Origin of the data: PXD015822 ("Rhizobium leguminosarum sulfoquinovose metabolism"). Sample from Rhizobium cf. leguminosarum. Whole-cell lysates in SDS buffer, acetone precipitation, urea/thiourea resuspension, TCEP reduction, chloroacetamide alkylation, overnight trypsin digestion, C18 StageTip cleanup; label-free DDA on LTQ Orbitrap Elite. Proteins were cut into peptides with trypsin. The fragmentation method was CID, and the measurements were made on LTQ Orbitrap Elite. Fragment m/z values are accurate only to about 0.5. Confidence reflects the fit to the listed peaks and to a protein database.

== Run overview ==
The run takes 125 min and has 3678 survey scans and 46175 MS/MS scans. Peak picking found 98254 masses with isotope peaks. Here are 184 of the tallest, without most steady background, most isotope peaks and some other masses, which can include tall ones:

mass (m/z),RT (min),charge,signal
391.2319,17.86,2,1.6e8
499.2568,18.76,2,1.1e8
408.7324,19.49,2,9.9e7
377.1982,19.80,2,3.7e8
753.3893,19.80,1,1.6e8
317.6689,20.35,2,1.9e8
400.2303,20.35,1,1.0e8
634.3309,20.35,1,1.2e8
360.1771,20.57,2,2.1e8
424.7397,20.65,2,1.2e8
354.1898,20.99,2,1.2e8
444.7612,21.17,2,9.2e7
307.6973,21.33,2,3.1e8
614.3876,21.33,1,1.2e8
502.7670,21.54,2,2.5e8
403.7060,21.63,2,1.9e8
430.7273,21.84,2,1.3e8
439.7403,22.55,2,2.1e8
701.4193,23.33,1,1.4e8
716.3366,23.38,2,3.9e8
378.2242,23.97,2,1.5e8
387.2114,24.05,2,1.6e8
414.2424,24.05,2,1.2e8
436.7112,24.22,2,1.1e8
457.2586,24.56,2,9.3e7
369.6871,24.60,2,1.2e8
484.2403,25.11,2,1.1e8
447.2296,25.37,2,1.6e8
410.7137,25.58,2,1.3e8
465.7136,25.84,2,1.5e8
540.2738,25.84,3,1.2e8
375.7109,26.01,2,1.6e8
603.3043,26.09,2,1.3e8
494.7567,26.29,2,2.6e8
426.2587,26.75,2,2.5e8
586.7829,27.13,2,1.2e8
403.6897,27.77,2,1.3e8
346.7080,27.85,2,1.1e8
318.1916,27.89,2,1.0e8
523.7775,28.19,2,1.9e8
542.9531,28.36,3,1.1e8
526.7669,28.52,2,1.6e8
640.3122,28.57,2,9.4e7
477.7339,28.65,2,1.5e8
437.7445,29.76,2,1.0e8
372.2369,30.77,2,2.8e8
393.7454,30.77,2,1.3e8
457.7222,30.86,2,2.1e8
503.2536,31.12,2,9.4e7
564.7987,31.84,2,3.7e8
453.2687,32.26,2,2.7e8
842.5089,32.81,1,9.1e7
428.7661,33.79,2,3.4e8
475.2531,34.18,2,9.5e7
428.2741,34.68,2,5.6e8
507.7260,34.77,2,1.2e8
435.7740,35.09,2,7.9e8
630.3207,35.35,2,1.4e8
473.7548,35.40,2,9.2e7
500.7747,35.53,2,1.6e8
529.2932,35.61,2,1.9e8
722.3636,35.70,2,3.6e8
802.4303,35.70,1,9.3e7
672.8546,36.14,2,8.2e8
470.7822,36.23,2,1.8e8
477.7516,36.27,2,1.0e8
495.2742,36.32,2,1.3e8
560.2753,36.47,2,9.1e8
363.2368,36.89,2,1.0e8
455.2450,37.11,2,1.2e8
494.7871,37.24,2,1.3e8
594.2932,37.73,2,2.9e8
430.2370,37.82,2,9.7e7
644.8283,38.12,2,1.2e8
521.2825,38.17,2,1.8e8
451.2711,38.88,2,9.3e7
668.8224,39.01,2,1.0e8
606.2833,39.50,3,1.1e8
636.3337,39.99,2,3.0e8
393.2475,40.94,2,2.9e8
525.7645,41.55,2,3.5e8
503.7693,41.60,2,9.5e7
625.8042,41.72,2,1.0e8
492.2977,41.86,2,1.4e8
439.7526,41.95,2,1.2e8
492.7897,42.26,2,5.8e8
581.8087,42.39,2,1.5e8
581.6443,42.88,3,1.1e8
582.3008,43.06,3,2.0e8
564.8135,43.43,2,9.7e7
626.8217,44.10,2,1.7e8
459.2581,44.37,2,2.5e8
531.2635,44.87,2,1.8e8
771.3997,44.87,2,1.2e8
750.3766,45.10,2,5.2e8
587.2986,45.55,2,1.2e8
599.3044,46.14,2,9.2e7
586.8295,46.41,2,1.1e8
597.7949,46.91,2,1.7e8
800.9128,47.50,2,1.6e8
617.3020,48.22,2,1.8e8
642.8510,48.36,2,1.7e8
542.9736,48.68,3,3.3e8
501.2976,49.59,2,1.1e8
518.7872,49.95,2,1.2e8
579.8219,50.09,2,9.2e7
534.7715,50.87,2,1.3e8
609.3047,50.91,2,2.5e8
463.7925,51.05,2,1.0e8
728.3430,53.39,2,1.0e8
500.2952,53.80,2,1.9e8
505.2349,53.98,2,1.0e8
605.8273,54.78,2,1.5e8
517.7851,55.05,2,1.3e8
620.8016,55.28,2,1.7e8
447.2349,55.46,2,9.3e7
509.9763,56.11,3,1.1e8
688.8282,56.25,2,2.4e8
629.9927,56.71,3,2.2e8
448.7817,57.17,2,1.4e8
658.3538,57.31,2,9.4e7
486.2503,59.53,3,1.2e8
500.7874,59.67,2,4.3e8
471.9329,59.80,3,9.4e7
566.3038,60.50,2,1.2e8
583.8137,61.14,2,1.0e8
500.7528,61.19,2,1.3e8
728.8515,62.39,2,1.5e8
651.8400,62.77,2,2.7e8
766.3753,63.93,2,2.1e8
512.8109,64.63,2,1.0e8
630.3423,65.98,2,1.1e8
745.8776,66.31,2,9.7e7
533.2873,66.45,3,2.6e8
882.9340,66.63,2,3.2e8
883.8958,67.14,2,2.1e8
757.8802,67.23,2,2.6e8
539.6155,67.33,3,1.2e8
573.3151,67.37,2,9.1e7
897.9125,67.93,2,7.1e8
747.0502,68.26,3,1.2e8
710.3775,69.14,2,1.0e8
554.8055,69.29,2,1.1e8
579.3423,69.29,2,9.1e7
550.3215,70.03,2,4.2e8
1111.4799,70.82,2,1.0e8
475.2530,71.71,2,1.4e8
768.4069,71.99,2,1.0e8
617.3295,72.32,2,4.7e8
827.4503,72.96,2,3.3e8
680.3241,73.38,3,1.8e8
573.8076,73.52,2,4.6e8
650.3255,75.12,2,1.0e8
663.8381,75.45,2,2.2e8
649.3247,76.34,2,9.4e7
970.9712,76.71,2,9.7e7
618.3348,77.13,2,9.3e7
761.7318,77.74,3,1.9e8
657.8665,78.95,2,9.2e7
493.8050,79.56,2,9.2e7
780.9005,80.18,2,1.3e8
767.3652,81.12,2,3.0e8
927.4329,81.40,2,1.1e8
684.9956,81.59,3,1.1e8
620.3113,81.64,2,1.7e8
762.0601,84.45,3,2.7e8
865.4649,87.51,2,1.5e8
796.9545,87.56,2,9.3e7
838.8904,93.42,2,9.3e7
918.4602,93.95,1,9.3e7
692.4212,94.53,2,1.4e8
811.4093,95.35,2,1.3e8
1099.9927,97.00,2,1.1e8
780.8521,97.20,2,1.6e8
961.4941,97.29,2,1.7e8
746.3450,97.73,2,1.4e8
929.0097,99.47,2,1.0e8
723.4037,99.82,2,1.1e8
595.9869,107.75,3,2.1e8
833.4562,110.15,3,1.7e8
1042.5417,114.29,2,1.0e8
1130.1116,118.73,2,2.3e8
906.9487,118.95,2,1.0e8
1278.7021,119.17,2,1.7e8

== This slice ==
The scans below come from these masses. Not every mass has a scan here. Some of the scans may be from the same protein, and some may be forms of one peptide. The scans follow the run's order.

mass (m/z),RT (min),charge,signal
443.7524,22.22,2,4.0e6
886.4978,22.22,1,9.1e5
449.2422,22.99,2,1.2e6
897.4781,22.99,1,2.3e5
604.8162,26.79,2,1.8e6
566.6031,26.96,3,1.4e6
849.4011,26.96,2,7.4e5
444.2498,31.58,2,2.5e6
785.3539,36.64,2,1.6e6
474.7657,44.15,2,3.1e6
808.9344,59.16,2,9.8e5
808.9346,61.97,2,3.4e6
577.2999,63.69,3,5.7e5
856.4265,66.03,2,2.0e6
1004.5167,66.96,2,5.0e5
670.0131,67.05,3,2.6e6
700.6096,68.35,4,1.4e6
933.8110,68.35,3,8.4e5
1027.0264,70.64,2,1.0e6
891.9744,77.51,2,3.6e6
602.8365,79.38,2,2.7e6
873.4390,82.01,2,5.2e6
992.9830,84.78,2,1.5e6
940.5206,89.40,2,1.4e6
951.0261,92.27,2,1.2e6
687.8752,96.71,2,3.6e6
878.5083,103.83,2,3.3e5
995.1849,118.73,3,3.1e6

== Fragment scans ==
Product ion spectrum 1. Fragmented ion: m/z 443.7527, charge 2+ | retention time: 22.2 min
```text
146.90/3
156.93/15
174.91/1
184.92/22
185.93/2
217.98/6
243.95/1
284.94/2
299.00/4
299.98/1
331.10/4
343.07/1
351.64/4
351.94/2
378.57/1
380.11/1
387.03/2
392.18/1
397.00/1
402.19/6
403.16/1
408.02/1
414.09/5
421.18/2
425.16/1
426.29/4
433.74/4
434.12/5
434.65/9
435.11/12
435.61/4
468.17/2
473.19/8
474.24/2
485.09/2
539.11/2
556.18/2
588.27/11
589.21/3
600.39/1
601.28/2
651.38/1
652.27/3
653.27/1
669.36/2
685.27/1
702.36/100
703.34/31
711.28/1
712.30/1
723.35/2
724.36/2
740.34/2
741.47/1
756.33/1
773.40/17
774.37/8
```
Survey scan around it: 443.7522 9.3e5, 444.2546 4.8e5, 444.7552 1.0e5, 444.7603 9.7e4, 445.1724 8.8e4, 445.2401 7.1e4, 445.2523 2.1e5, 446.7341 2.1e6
Matches:
  LANDAALAK [99%]
Protein: Chaperone protein ClpB (clpB, A0A7Y2R884, Rhizobium laguerreae)
Ion assignments:
mz,ion
146.90,y1+
156.93,a2+
184.92,b2+
217.98,y2+
299.00,b3+
331.10,y3+
351.64,y7++
402.19,y4+
403.16,y4+ iso1
414.09,b4+
434.65,precursor-H2O++
473.19,y5+
474.24,y5+ iso1
539.11,b6-NH3+
588.27,y6+
589.21,y6+ iso1
652.27,b7-NH3+
653.27,b7-NH3+ iso1
669.36,b7+
702.36,y7+
703.34,y7+ iso1
723.35,b8-NH3+
773.40,y8+
774.37,y8+ iso1

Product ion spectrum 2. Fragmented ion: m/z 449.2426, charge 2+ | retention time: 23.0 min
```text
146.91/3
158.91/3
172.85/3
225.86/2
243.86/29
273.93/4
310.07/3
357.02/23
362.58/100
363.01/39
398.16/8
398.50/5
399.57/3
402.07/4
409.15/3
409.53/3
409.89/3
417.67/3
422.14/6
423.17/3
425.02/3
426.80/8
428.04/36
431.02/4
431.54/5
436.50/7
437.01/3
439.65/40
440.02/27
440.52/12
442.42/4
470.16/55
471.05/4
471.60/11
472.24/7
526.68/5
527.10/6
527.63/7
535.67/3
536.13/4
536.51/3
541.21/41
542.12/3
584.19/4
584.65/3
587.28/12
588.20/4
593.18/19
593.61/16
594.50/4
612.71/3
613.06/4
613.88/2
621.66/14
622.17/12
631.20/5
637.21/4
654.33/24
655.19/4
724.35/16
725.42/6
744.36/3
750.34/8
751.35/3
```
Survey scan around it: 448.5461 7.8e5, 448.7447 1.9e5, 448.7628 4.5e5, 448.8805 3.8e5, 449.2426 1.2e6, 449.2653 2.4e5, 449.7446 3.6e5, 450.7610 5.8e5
Matches:
  DQIAPPTR [90%]
Protein: 3-oxoacyl-[acyl-carrier-protein] synthase 2 (fabF, A0A7Y2R913, Rhizobium laguerreae)
Ion assignments:
mz,ion
225.86,b2-H2O+
243.86,b2+
357.02,b3+
428.04,b4+
440.02,precursor-H2O++
470.16,y4+
471.05,y4+ iso1
541.21,y5+
542.12,y5+ iso1
622.17,b6+
637.21,y6-NH3+
654.33,y6+
655.19,y6+ iso1

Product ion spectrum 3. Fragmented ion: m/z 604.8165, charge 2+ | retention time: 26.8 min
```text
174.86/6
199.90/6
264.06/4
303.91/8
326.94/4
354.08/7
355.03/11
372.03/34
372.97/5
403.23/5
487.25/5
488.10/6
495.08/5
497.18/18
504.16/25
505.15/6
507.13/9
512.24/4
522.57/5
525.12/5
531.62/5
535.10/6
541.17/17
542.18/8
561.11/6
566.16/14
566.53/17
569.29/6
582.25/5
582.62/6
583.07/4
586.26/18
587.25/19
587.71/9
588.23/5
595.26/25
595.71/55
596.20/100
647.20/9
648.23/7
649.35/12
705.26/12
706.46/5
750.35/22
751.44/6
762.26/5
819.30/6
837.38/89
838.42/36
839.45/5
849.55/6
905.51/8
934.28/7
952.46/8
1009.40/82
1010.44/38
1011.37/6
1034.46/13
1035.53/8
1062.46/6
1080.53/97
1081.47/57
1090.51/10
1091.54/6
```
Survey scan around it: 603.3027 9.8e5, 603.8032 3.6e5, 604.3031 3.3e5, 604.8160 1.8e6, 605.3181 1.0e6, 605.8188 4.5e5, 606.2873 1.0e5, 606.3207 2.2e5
Matches:
  KAGDSFVTVER [99%]
Protein: Chaperone protein ClpB (clpB, A0A7Y2R884, Rhizobium laguerreae)
Ion assignments:
mz,ion
354.08,b4-H2O+
355.03,b4-NH3+
372.03,b4+
372.97,b4+ iso1
403.23,y3+
487.25,y4-NH3+
504.16,y4+
541.17,y10++
586.26,y5-NH3+
596.20,precursor-H2O++
705.26,b7+
706.46,b7+ iso1
750.35,y6+
751.44,y6+ iso1
819.30,y7-H2O+
837.38,y7+
838.42,y7+ iso1
905.51,b9+
952.46,y8+
1009.40,y9+
1010.44,y9+ iso1
1034.46,b10+
1035.53,b10+ iso1
1062.46,y10-H2O+
1080.53,y10+
1081.47,y10+ iso1

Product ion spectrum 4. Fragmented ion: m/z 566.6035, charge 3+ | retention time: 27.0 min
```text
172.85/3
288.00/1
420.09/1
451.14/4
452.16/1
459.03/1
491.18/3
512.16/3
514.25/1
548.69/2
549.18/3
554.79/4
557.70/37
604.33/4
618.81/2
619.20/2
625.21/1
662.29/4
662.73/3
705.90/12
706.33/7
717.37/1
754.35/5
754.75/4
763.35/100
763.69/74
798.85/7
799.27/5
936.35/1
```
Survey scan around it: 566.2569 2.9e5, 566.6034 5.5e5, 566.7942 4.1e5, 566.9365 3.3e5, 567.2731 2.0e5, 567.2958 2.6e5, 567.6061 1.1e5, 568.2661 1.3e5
Matches:
  TADSSNAEQGFDSLKK [90%]
Protein: Chaperone protein ClpB (clpB, A0A7Y2R884, Rhizobium laguerreae)
Ion assignments:
mz,ion
554.79,b11++
662.29,y12++
705.90,y13++
754.35,y14-H2O++
763.35,y14++
798.85,y15++

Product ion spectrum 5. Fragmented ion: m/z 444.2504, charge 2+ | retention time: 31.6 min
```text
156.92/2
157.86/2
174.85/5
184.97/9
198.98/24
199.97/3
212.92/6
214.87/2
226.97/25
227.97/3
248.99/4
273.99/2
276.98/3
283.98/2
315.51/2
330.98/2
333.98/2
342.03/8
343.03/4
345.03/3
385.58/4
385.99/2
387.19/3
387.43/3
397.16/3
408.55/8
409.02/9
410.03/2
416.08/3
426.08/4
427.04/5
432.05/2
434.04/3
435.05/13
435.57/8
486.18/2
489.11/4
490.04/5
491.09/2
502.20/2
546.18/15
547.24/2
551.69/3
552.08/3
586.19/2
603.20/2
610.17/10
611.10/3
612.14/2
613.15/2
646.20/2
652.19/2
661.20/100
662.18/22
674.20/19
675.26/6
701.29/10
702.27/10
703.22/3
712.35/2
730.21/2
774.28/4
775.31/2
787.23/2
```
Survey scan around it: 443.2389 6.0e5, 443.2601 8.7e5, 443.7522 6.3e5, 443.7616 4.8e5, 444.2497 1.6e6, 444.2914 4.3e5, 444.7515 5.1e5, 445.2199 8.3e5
Matches:
  LLDGGSGLR [90%]
Protein: 3-oxoacyl-[acyl-carrier-protein] synthase 2 (fabF, A0A7Y2R913, Rhizobium laguerreae)
Ion assignments:
mz,ion
156.92,y1-H2O+
198.98,a2+
226.97,b2+
342.03,b3+
345.03,y3+
432.05,y4+
435.05,precursor-H2O++
489.11,y5+
546.18,y6+
547.24,y6+ iso1
661.20,y7+
662.18,y7+ iso1
774.28,y8+
775.31,y8+ iso1

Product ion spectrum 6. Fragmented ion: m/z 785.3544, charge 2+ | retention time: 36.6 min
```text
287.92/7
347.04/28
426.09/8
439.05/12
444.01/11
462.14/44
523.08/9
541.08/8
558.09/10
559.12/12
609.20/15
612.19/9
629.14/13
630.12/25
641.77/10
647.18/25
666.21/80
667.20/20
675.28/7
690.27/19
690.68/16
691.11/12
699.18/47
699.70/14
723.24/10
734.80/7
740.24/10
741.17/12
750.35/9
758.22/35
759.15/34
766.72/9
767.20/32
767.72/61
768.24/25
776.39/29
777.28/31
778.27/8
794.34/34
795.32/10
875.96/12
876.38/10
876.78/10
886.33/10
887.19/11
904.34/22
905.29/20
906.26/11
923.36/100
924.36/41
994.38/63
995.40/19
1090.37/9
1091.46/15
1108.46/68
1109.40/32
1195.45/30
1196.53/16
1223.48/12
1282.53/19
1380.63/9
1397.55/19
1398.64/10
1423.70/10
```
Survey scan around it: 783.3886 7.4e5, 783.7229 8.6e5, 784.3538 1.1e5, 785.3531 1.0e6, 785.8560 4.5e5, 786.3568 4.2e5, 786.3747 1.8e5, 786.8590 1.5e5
Compared with scan 4, the neutral mass is about 128.09 Da lighter. Shifted by that mass, divided by the ion's charge: that scan's y13++ to 641.77 (y12++ here), y14++ to 699.18 (y13++ here), y15++ to 734.80 (y14++ here).
Matches:
  TADSSNAEQGFDSLK [99%]
Protein: Chaperone protein ClpB (clpB, A0A7Y2R884, Rhizobium laguerreae)
Ion assignments:
mz,ion
287.92,b3+
347.04,a4+ or y3+
444.01,b5-H2O+
462.14,y4+ or b5+
558.09,b6-H2O+
559.12,b6-NH3+
609.20,y5+
629.14,b7-H2O+
630.12,b7-NH3+
641.77,y12++
647.18,b7+
666.21,y6+
667.20,y6+ iso1
699.18,y13++
734.80,y14++
758.22,b8-H2O+
776.39,precursor-H2O++
794.34,y7+
795.32,y7+ iso1
886.33,b9-H2O+
887.19,b9-NH3+
904.34,b9+
923.36,y8+
924.36,y8+ iso1
994.38,y9+
995.40,y9+ iso1
1090.37,b11-H2O+
1091.46,y10-NH3+
1108.46,y10+
1109.40,y10+ iso1
1195.45,y11+
1196.53,y11+ iso1
1223.48,b12+
1282.53,y12+
1397.55,y13+
1398.64,y13+ iso1

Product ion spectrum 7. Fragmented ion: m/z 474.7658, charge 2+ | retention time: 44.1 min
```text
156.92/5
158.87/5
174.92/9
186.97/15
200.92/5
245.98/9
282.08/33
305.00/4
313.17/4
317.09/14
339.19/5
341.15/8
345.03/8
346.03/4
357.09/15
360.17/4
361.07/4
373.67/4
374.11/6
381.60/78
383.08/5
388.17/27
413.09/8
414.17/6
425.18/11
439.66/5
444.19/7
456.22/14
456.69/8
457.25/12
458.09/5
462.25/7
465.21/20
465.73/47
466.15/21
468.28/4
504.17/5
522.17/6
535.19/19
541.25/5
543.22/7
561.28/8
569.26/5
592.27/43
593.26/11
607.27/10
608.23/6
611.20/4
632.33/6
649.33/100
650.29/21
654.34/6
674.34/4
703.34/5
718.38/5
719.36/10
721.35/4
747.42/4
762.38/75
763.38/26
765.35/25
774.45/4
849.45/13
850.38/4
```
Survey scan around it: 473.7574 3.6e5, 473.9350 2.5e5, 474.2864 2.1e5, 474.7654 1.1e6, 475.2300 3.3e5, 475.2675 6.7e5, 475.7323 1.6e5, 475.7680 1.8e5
Matches:
  VSLGGFAAAR [99%]
Protein: 3-oxoacyl-[acyl-carrier-protein] synthase 2 (fabF, A0A7Y2R913, Rhizobium laguerreae)
Ion assignments:
mz,ion
156.92,y1-H2O+
174.92,y1+
186.97,b2+
245.98,y2+
282.08,b3-H2O+
317.09,y3+
339.19,b4-H2O+
357.09,b4+
381.60,y8++
388.17,y4+
414.17,b5+
425.18,y9++
465.73,precursor-H2O++
535.19,y5+
543.22,b6-H2O+
561.28,b6+
592.27,y6+
593.26,y6+ iso1
632.33,b7+
649.33,y7+
650.29,y7+ iso1
703.34,b8+
762.38,y8+
763.38,y8+ iso1
774.45,b9+
849.45,y9+
850.38,y9+ iso1

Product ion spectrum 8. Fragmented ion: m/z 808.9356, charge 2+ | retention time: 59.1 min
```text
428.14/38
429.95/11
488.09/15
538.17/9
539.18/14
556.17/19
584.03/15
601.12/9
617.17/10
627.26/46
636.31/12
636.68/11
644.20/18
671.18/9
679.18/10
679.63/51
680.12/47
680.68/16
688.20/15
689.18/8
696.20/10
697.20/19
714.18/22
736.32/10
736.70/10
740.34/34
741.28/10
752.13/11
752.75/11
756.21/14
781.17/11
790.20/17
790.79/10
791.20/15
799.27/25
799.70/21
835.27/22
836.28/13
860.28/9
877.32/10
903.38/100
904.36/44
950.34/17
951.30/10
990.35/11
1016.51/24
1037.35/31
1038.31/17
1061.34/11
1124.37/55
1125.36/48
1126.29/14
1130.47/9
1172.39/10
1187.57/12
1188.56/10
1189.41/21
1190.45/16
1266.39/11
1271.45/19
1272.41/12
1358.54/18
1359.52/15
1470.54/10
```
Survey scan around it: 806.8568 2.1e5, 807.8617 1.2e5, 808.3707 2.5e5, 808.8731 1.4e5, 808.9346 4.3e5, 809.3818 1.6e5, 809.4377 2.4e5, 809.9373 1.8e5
Matches:
  ISGGN[Deamidated]GNIYLAQPLAK [95%]
Protein: Chaperone protein ClpB (clpB, A0A7Y2R884, Rhizobium laguerreae)
Ion assignments:
mz,ion
428.14,y4+
429.95,b5+
538.17,y5-H2O+
539.18,y5-NH3+
556.17,y5+
584.03,b7-NH3+
601.12,b7+
627.26,y6+
680.12,y13++
696.20,b8-H2O+
697.20,b8-NH3+
714.18,b8+
740.34,y7+
741.28,y7+ iso1
799.70,precursor-H2O++
860.28,b9-NH3+
877.32,b9+
903.38,y8+
904.36,y8+ iso1
990.35,b10+
1016.51,y9+
1061.34,b11+
1130.47,y10+
1172.39,b12-NH3+
1187.57,y11+
1188.56,y11+ iso1
1189.41,b12+
1190.45,b12+ iso1
1470.54,b15+

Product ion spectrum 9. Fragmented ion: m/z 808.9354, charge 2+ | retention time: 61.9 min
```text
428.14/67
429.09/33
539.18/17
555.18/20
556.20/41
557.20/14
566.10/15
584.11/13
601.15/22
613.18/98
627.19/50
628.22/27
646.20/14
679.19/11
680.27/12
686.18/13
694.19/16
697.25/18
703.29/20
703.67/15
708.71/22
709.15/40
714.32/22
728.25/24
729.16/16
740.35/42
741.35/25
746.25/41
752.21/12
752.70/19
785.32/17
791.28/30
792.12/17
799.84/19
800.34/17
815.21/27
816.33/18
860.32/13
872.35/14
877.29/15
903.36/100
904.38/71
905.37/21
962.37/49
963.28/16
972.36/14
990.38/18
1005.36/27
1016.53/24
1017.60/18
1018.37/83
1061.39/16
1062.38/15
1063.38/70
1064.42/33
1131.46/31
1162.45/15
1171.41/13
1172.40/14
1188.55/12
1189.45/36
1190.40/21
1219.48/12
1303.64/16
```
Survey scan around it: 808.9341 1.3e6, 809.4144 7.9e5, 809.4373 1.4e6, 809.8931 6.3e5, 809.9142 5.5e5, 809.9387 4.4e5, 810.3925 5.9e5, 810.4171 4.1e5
The same precursor as scan 8, but 3 min later. A modification may sit on another residue here, which would move the fragments between the two sites. Recurring here: that scan's b12+, y4+, y5+, y6+, y7+, y8+, y9+ and y13++.
Matches:
  ISGGNGN[Deamidated]IYLAQPLAK [85%]
  ISGGN[Deamidated]GNIYLAQPLAK [15%]
Localization is not certain.
Protein: Chaperone protein ClpB (clpB, A0A7Y2R884, Rhizobium laguerreae)
Ion assignments (best match):
mz,ion
428.14,y4+
539.18,y5-NH3+
556.20,y5+
557.20,y5+ iso1
584.11,b7-NH3+
601.15,b7+
627.19,y6+
628.22,y6+ iso1
680.27,y13++
686.18,a8+
697.25,b8-NH3+
709.15,y14++
714.32,b8+
740.35,y7+
741.35,y7+ iso1
799.84,precursor-H2O++
860.32,b9-NH3+
877.29,b9+
903.36,y8+
904.38,y8+ iso1
972.36,b10-H2O+
990.38,b10+
1016.53,y9+
1017.60,y9+ iso1
1061.39,b11+
1131.46,y10+
1171.41,b12-H2O+
1172.40,b12-NH3+
1188.55,y11+
1189.45,b12+
1190.40,b12+ iso1

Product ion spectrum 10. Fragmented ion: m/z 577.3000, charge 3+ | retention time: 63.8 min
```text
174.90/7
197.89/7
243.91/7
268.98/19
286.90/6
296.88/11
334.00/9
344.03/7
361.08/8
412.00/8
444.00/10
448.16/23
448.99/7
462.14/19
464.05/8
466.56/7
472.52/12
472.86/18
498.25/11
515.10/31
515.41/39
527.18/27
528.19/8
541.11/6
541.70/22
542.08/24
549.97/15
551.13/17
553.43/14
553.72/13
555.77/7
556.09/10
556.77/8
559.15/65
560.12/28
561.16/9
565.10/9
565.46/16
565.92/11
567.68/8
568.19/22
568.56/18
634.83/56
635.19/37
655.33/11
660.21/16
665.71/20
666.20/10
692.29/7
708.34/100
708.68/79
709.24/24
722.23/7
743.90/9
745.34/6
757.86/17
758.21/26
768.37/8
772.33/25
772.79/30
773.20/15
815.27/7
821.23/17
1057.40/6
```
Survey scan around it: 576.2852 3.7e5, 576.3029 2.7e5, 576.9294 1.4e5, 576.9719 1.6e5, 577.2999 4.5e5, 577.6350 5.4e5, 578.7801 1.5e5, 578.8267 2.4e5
Matches:
  ADGAM[Oxidation]DASNLLKPALAR [99%]
Protein: Chaperone protein ClpB (clpB, A0A7Y2R884, Rhizobium laguerreae)
Ion assignments:
mz,ion
243.91,b3+
462.14,b5+
472.86,b10-H2O++ or y13+++
498.25,y9++
515.41,y15+++
527.18,y5+
528.19,y5+ iso1
542.08,y10++
553.72,y16+++
559.15,b6-H2O+
560.12,b6-H2O+ iso1
634.83,y12++
655.33,y6+
708.34,y13++
743.90,y14++
768.37,y7+
772.79,y15++
1057.40,b11-H2O+

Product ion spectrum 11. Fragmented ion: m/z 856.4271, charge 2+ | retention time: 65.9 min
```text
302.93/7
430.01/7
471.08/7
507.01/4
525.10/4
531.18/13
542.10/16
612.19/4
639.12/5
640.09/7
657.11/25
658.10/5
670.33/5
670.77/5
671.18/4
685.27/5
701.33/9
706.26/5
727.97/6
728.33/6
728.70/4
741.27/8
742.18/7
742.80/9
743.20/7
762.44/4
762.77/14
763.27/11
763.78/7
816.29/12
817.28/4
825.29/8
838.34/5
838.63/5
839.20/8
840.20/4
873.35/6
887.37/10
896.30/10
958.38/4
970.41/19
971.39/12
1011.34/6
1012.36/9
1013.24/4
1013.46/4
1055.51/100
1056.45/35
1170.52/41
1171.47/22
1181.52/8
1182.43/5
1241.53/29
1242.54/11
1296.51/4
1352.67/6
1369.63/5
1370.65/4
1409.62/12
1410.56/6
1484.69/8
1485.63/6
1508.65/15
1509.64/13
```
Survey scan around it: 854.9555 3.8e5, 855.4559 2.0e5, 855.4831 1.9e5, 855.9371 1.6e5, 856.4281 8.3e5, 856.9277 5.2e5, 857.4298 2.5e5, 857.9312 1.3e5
Matches:
  NLDQADPAADGIDIVGK [99%]
Protein: 3-oxoacyl-[acyl-carrier-protein] synthase 2 (fabF, A0A7Y2R913, Rhizobium laguerreae)
Ion assignments:
mz,ion
471.08,b4+
525.10,b5-NH3+
531.18,y5+
542.10,b5+
639.12,b6-H2O+
640.09,b6-NH3+
657.11,b6+
658.10,b6+ iso1
685.27,y14++
701.33,y7+
742.80,y15++
816.29,y8+
817.28,y8+ iso1
825.29,b8+
887.37,y9+
896.30,b9+
958.38,y10+
1011.34,b10+
1055.51,y11+
1056.45,y11+ iso1
1170.52,y12+
1171.47,y12+ iso1
1181.52,b12+
1182.43,b12+ iso1
1241.53,y13+
1242.54,y13+ iso1
1296.51,b13+
1352.67,y14-NH3+
1369.63,y14+
1370.65,y14+ iso1
1409.62,b14+
1410.56,b14+ iso1
1484.69,y15+
1485.63,y15+ iso1
1508.65,b15+
1509.64,b15+ iso1

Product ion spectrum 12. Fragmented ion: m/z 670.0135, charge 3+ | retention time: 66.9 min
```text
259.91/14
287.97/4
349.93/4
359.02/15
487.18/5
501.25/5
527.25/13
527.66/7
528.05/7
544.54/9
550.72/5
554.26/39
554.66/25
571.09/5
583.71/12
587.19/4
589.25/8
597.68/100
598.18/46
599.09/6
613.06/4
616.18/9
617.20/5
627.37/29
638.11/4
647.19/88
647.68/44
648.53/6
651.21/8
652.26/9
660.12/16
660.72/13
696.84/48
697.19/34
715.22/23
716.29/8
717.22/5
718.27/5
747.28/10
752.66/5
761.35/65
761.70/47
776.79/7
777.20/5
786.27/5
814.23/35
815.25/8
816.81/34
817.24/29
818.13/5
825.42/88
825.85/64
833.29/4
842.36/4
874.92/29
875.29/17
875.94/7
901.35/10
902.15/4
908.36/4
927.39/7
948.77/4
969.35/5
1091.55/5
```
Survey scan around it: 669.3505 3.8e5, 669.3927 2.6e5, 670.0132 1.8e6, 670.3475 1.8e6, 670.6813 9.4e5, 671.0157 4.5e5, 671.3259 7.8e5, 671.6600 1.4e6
Matches:
  GAMVQEVVSPDNIAHVVSR [90%]
Protein: a variant or close relative of Chaperone protein ClpB (clpB, A0A7Y2R884, Rhizobium laguerreae)
Ion assignments:
mz,ion
259.91,b3+
359.02,b4+
487.18,b5+
554.26,y10++
583.71,y16+++
597.68,y11++
616.18,b6+
617.20,b6+ iso1
627.37,y17+++
647.19,y12++
651.21,y6-NH3+ or y18+++
696.84,y13++
715.22,b7+
716.29,b7+ iso1
761.35,y14++
814.23,b8+
815.25,b8+ iso1
825.42,y15++
874.92,y16++
901.35,b9+

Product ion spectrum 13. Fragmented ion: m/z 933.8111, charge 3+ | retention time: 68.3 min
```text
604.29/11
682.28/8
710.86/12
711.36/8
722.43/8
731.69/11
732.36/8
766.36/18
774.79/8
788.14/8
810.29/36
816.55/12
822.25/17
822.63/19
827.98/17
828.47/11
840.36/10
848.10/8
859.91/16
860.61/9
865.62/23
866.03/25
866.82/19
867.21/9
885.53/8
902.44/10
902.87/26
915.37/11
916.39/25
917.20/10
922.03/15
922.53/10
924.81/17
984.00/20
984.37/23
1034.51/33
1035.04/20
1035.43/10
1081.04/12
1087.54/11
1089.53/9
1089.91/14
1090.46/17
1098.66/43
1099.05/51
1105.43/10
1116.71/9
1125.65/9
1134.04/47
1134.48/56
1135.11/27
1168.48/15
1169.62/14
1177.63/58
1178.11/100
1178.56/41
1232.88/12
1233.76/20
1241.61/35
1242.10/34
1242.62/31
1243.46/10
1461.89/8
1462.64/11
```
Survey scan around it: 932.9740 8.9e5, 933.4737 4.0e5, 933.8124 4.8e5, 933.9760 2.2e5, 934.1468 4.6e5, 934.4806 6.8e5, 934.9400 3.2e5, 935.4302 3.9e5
Matches:
  GFIQSAQTYALAQGHQQFTPEHVLK [99%]
Protein: Chaperone protein ClpB (clpB, A0A7Y2R884, Rhizobium laguerreae)
Ion assignments:
mz,ion
604.29,b6+
682.28,y11++
710.86,y12++
722.43,y6+
732.36,b7+
774.79,y13++
810.29,y14++
866.03,y23+++
902.87,y16++
915.37,b17++
984.37,y17++
1034.51,y18++
1099.05,y19++
1134.48,y20++
1177.63,y21++
1241.61,y22++

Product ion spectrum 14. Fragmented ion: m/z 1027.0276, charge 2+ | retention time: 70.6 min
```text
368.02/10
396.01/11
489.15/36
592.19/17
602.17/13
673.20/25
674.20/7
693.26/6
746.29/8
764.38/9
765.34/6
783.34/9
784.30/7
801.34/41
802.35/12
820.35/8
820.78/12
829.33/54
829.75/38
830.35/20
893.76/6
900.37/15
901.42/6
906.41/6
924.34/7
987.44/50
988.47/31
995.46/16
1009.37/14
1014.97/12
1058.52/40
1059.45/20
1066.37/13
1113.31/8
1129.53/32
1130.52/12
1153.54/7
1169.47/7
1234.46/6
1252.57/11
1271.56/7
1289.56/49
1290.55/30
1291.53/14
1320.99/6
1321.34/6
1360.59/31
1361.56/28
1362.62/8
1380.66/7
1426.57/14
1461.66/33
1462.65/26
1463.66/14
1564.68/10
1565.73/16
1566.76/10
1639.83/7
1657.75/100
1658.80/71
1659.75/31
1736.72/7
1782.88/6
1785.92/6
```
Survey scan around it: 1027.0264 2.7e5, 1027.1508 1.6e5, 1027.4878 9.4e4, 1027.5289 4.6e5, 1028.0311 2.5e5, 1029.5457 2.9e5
Matches:
  GPLGAPVTAC[Carbamidomethyl]AASVQAIGDAAR [99%]
Protein: 3-oxoacyl-[acyl-carrier-protein] synthase 2 (fabF, A0A7Y2R913, Rhizobium laguerreae)
Ion assignments:
mz,ion
396.01,b5+
489.15,y5+
592.19,b7+
602.17,y6+
673.20,y7+
674.20,y7+ iso1
693.26,b8+
746.29,b9-H2O+
764.38,b9+
765.34,b9+ iso1
783.34,y8-H2O+
801.34,y8+
802.35,y8+ iso1
820.35,y17-H2O++
829.33,y17++
900.37,y9+
901.42,y9+ iso1
906.41,b10-H2O+
924.34,b10+
987.44,y10+
988.47,y10+ iso1
995.46,b11+
1058.52,y11+
1059.45,y11+ iso1
1066.37,b12+
1129.53,y12+
1130.52,y12+ iso1
1153.54,b13+
1234.46,b14-H2O+
1252.57,b14+
1271.56,y13-H2O+
1289.56,y13+
1290.55,y13+ iso1
1360.59,y14+
1361.56,y14+ iso1
1380.66,b15+
1461.66,y15+
1462.65,y15+ iso1
1564.68,b17+
1639.83,y17-H2O+
1657.75,y17+
1658.80,y17+ iso1
1736.72,b19+
1785.92,y19+

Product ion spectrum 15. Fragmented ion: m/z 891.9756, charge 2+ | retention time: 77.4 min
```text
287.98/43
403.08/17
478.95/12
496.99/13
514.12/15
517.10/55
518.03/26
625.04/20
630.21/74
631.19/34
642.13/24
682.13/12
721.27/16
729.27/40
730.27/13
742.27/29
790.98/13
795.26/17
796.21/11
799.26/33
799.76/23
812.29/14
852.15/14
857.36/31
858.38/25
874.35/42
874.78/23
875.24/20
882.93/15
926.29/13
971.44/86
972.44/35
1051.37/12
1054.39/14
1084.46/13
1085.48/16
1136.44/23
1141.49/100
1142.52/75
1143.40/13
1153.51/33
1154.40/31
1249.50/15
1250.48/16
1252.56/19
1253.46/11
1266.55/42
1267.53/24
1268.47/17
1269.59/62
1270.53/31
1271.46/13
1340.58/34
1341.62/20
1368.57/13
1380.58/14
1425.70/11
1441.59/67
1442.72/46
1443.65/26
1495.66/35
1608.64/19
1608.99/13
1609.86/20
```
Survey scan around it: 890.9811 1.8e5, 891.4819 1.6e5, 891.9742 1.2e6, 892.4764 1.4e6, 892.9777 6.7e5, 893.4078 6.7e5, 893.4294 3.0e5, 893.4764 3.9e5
Matches:
  NAGVTAQGLNQVINDIR [99%]
Protein: Chaperone protein ClpB (clpB, A0A7Y2R884, Rhizobium laguerreae)
Ion assignments:
mz,ion
287.98,y2+
403.08,y3+
496.99,b6-NH3+
514.12,b6+
517.10,y4+
518.03,y4+ iso1
630.21,y5+
631.19,y5+ iso1
642.13,b7+
682.13,b8-NH3+
721.27,y13++
729.27,y6+
730.27,y6+ iso1
795.26,b9-NH3+
799.26,y15++
812.29,b9+
857.36,y7+
882.93,precursor-H2O++
926.29,b10+
971.44,y8+
972.44,y8+ iso1
1054.39,b11+
1084.46,y9+
1136.44,b12-NH3+
1141.49,y10+
1142.52,y10+ iso1
1153.51,b12+
1249.50,b13-NH3+
1252.56,y11-NH3+
1253.46,y11-NH3+ iso1
1266.55,b13+
1267.53,b13+ iso1
1269.59,y11+
1270.53,y11+ iso1
1340.58,y12+
1341.62,y12+ iso1
1380.58,b14+
1441.59,y13+
1442.72,y13+ iso1
1495.66,b15+
1608.64,b16+

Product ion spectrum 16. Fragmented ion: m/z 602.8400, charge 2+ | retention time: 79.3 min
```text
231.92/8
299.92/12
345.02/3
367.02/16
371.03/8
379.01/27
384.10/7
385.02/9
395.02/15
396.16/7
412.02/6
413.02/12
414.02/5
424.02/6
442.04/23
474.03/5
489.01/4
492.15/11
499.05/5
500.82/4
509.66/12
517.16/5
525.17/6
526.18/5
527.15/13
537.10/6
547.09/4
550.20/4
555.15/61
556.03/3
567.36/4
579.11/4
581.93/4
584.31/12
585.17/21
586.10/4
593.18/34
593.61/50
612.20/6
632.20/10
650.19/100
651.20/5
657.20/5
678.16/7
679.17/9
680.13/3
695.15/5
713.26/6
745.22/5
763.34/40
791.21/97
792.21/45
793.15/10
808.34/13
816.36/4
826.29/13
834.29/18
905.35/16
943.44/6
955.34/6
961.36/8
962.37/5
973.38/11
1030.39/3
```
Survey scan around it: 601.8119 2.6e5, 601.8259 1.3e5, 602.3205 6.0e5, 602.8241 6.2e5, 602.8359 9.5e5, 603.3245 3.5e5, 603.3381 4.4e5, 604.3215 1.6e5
Matches:
  GEIAAIGTIFGR [99%]
Protein: 3-oxoacyl-[acyl-carrier-protein] synthase 2 (fabF, A0A7Y2R913, Rhizobium laguerreae)
Ion assignments:
mz,ion
231.92,y2+
299.92,b3+
371.03,b4+
379.01,y3+
424.02,b5-H2O+
442.04,b5+
474.03,y4-H2O+
492.15,y4+
509.66,y10++
527.15,a6+
537.10,b6-H2O+
555.15,b6+
556.03,b6+ iso1
593.18,y5+
593.61,precursor-H2O++
612.20,b7+
632.20,y6-H2O+
650.19,y6+
651.20,y6+ iso1
695.15,b8-H2O+
713.26,b8+
745.22,y7-H2O+
763.34,y7+
808.34,b9-H2O+
816.36,y8-H2O+
826.29,b9+
834.29,y8+
905.35,y9+
955.34,b10-H2O+
973.38,b10+
1030.39,b11+

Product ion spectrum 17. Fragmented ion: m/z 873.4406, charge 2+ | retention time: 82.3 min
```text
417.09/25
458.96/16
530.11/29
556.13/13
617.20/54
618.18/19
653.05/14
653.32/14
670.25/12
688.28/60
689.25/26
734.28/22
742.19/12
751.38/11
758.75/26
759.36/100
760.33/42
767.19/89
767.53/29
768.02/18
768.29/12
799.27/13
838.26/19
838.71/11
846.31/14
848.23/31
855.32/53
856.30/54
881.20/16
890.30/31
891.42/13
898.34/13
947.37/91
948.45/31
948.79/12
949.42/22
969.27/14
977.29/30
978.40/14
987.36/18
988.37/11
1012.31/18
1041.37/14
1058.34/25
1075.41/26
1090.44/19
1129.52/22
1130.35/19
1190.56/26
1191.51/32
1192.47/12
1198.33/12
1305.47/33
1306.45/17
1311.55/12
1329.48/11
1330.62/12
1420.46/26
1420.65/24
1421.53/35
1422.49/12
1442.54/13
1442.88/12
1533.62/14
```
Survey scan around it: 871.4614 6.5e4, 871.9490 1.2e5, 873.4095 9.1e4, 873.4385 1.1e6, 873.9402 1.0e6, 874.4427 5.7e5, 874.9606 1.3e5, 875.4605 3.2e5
Matches:
  VLLDDDQGMAASLIER [50%]
  VLLDDDQGMAASLLER [50%]
The sequence fits with Ile and with Leu.
Protein: Chaperone protein ClpB (clpB, A0A7Y2R884, Rhizobium laguerreae)
Ion assignments (best match):
mz,ion
417.09,y3+
530.11,y4+
556.13,b5+
617.20,y5+
618.18,y5+ iso1
653.32,y12++ or b6-H2O+
670.25,y6-H2O+
688.28,y6+
689.25,y6+ iso1
759.36,y7+
760.33,y7+ iso1
767.19,y14++
799.27,b7+
838.26,b8-H2O+
856.30,b8+
890.30,y8+
891.42,y8+ iso1
947.37,y9+
948.45,y9+ iso1
969.27,b9-H2O+
987.36,b9+
988.37,b9+ iso1
1041.37,b10-NH3+
1058.34,b10+
1075.41,y10+
1129.52,b11+
1130.35,b11+ iso1
1190.56,y11+
1198.33,b12-H2O+
1305.47,y12+
1306.45,y12+ iso1
1311.55,b13-H2O+
1329.48,b13+
1420.46,y13+
1442.54,b14+
1533.62,y14+

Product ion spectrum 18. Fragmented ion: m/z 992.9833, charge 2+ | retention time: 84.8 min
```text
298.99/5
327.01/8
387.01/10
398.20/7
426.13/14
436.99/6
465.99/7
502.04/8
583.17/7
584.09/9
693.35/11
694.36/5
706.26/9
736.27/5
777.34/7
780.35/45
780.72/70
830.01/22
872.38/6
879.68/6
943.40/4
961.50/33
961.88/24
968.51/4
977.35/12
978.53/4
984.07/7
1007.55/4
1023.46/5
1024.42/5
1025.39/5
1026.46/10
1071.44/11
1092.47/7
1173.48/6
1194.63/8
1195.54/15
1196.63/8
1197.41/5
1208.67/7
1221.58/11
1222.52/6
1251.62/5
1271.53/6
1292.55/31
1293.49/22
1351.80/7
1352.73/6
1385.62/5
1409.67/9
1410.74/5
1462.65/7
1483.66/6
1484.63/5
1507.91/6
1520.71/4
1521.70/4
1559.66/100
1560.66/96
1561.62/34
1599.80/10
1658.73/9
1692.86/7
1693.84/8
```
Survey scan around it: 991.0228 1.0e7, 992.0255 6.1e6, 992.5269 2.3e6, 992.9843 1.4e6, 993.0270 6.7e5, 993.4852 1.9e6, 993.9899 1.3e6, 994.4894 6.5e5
Matches:
  VGGIVPGIAEDAEAGFDPDR [99%]
Protein: 3-oxoacyl-[acyl-carrier-protein] synthase 2 (fabF, A0A7Y2R913, Rhizobium laguerreae)
Ion assignments:
mz,ion
327.01,b4+
387.01,y3+
398.20,a5+
426.13,b5+
502.04,y4+
693.35,b8+
694.36,b8+ iso1
706.26,y6+
777.34,y7+
780.72,y15++
830.01,y16++
943.40,y19++
977.35,y9+
978.53,y9+ iso1
984.07,precursor-H2O++
1092.47,y10+
1208.67,b13+
1221.58,y11+
1222.52,y11+ iso1
1251.62,a14+
1292.55,y12+
1293.49,y12+ iso1
1462.65,y14+
1483.66,b16+
1484.63,b16+ iso1
1559.66,y15+
1560.66,y15+ iso1
1658.73,y16+

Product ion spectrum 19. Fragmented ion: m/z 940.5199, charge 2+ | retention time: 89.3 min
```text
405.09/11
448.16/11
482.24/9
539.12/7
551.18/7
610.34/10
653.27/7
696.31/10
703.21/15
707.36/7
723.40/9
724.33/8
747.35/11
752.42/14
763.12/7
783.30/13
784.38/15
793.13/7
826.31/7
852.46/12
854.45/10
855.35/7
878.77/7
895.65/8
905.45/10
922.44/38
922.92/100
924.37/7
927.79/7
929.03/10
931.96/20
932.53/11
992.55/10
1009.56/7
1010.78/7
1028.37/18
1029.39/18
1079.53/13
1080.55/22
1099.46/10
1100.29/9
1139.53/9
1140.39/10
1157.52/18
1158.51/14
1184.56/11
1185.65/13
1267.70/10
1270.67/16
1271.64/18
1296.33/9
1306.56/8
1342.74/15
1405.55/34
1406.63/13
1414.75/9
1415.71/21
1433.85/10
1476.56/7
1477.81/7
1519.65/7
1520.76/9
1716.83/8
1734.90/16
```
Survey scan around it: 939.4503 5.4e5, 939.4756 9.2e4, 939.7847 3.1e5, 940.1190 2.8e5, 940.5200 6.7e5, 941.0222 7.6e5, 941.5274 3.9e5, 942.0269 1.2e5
Matches:
  LLQALAIESSASTFSTLK [99%]
Protein: Chaperone protein ClpB (clpB, A0A7Y2R884, Rhizobium laguerreae)
Ion assignments:
mz,ion
448.16,y4+
610.34,b6+
696.31,y6+
723.40,b7+
783.30,y7+
852.46,b8+
854.45,y8+
922.44,b9-NH3+
924.37,y9-NH3+
1009.56,b10-NH3+
1028.37,y10+
1079.53,b11-H2O+
1080.55,b11-NH3+
1139.53,y11-H2O+
1140.39,y11-NH3+
1157.52,y11+
1158.51,y11+ iso1
1184.56,b12+
1267.70,b13-H2O+
1270.67,y12+
1414.75,b14-H2O+
1415.71,b14-NH3+
1519.65,b15+
1716.83,b17-NH3+

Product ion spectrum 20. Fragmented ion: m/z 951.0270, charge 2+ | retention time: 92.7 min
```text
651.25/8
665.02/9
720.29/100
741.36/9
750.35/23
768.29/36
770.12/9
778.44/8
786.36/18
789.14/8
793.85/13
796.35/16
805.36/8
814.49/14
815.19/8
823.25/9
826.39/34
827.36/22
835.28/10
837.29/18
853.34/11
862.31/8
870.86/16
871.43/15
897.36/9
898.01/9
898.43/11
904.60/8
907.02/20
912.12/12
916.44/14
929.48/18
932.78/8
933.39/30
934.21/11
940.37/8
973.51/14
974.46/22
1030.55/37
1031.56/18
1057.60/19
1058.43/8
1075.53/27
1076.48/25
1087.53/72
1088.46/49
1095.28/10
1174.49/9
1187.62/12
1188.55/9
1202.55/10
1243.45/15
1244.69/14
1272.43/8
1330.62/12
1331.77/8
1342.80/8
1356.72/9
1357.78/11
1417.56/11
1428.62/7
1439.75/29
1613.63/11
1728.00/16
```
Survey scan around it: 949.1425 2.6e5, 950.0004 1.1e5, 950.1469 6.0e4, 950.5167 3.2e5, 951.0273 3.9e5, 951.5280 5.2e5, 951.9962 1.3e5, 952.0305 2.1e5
Matches:
  TATIIASGVGGFPAIAEAVR [90%]
Protein: 3-oxoacyl-[acyl-carrier-protein] synthase 2 (fabF, A0A7Y2R913, Rhizobium laguerreae)
Ion assignments:
mz,ion
786.36,a9+
796.35,b9-H2O+
805.36,y17-H2O++
814.49,b9+ or y17++
826.39,y8+
827.36,y8+ iso1
853.34,b10-H2O+
871.43,b10+
973.51,y9+
1030.55,y10+
1031.56,y10+ iso1
1057.60,b12-H2O+
1058.43,b12-H2O+ iso1
1075.53,b12+
1087.53,y11+
1088.46,y11+ iso1
1330.62,y14+
1331.77,y14+ iso1
1356.72,b15+

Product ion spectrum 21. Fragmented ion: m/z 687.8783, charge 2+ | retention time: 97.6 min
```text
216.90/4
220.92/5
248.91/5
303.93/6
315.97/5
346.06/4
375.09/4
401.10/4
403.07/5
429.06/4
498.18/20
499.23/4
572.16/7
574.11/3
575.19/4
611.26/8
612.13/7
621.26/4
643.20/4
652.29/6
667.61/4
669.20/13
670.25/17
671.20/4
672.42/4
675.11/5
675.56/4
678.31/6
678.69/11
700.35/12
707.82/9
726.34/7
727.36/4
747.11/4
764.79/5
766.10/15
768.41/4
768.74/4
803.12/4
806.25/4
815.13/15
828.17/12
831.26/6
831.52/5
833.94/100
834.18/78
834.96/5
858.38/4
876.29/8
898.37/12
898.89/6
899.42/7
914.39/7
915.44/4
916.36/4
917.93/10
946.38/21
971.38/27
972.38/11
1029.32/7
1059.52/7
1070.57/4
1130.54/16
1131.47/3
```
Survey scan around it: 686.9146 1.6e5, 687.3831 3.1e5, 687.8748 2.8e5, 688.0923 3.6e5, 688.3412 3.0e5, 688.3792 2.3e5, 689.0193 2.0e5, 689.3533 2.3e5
Matches:
  LMALDMGALIAGAK [99%]
Protein: Chaperone protein ClpB (clpB, A0A7Y2R884, Rhizobium laguerreae)
Ion assignments:
mz,ion
346.06,y4+
401.10,a4+
572.16,y6+
678.69,precursor-H2O++
700.35,y8+
831.52,y9+
898.37,b9-H2O+
916.36,b9+
946.38,y10+
1059.52,y11+
1130.54,y12+
1131.47,y12+ iso1

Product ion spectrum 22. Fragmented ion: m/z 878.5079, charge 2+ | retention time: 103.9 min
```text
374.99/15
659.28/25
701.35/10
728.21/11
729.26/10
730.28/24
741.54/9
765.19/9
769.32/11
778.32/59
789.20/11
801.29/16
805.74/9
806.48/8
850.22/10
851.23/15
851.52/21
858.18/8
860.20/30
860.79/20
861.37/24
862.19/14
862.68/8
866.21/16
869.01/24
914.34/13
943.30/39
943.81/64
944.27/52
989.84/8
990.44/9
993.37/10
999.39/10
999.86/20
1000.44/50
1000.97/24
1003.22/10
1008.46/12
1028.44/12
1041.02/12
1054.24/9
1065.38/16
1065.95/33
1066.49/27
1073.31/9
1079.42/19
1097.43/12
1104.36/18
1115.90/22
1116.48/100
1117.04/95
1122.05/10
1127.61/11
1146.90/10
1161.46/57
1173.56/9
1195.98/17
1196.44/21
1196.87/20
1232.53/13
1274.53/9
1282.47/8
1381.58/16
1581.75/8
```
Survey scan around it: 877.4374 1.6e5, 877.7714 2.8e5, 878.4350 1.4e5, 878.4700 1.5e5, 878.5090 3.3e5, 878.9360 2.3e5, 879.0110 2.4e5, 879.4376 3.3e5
Matches:
  TVPAFLVNLAAGQVSIR [99%]
Protein: 3-oxoacyl-[acyl-carrier-protein] synthase 2 (fabF, A0A7Y2R913, Rhizobium laguerreae)
Ion assignments:
mz,ion
374.99,y3+
659.28,y6+
728.21,b7+
730.28,y7+
778.32,y15++
801.29,y8+
914.34,y9+
1008.46,b10-H2O+
1028.44,y10+
1127.61,y11+
1581.75,b16+

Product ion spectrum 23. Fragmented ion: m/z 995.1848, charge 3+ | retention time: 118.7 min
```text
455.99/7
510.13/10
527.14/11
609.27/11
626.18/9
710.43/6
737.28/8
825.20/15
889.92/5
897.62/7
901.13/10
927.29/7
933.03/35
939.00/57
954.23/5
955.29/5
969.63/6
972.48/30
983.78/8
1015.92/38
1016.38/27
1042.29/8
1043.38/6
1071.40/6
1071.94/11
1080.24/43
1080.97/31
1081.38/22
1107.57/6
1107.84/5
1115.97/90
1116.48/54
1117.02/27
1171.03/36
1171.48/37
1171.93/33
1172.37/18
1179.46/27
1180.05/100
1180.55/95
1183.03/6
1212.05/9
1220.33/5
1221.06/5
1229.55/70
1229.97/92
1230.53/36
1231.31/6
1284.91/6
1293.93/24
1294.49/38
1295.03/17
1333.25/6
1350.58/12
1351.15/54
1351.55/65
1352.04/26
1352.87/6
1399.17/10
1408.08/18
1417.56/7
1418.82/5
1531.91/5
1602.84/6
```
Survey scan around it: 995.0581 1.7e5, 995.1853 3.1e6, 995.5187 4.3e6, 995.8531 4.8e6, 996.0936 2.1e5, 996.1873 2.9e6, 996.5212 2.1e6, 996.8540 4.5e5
Matches:
  AVLNEVQAESGEIILFIDEMHTLVGAGK [90%]
Protein: Chaperone protein ClpB (clpB, A0A7Y2R884, Rhizobium laguerreae)
Ion assignments:
mz,ion
510.13,b5-NH3+
527.14,b5+
609.27,b6-NH3+
626.18,b6+
737.28,b7-NH3+
825.20,b8+
901.13,y25+++
972.48,y18++
1015.92,y19++
1080.24,y20++
1115.97,y21++
1180.05,y22++
1212.05,b22-NH3++ or b22-H2O++
1229.55,y23++
1293.93,y24++
1351.15,y25++
1417.56,y13+

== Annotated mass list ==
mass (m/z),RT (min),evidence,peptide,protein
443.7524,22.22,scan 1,LANDAALAK,clpB
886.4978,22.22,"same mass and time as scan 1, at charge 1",LANDAALAK,clpB
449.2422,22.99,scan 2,DQIAPPTR,fabF
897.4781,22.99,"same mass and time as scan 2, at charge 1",DQIAPPTR,fabF
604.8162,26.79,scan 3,KAGDSFVTVER,clpB
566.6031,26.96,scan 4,TADSSNAEQGFDSLKK,clpB
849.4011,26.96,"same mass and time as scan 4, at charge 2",TADSSNAEQGFDSLKK,clpB
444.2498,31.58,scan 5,LLDGGSGLR,fabF
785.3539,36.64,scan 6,TADSSNAEQGFDSLK,clpB
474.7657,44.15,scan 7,VSLGGFAAAR,fabF
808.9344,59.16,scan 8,ISGGN[Deamidated]GNIYLAQPLAK,clpB
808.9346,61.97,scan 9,ISGGNGN[Deamidated]IYLAQPLAK (site uncertain),clpB
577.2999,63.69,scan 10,ADGAM[Oxidation]DASNLLKPALAR,clpB
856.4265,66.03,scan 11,NLDQADPAADGIDIVGK,fabF
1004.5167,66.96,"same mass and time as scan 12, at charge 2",GAMVQEVVSPDNIAHVVSR,a variant or close relative of clpB
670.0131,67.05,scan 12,GAMVQEVVSPDNIAHVVSR,a variant or close relative of clpB
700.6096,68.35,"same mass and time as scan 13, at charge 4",GFIQSAQTYALAQGHQQFTPEHVLK,clpB
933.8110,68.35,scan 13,GFIQSAQTYALAQGHQQFTPEHVLK,clpB
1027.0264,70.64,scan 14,GPLGAPVTAC[Carbamidomethyl]AASVQAIGDAAR,fabF
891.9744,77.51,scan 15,NAGVTAQGLNQVINDIR,clpB
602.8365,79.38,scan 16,GEIAAIGTIFGR,fabF
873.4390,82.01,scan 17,VLLDDDQGMAASLIER (I or L uncertain),clpB
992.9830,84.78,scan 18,VGGIVPGIAEDAEAGFDPDR,fabF
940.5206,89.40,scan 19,LLQALAIESSASTFSTLK,clpB
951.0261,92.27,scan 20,TATIIASGVGGFPAIAEAVR,fabF
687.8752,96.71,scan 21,LMALDMGALIAGAK,clpB
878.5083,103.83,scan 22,TVPAFLVNLAAGQVSIR,fabF
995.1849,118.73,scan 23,AVLNEVQAESGEIILFIDEMHTLVGAGK,clpB

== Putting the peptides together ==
- Scans 1, 3, 4, 6, 8, 9, 10, 12, 13, 15, 17, 19, 21 and 23: 13 peptides of Chaperone protein ClpB (clpB, A0A7Y2R884, Rhizobium laguerreae) or of its close relatives.
- Scans 2, 5, 7, 11, 14, 16, 18, 20 and 22: 9 peptides of 3-oxoacyl-[acyl-carrier-protein] synthase 2 (fabF, A0A7Y2R913, Rhizobium laguerreae). These scans cover residues 26-34, 48-67, 108-127, 141-157, 162-183, 205-214, 322-333 and 367-391 of its 421 residues.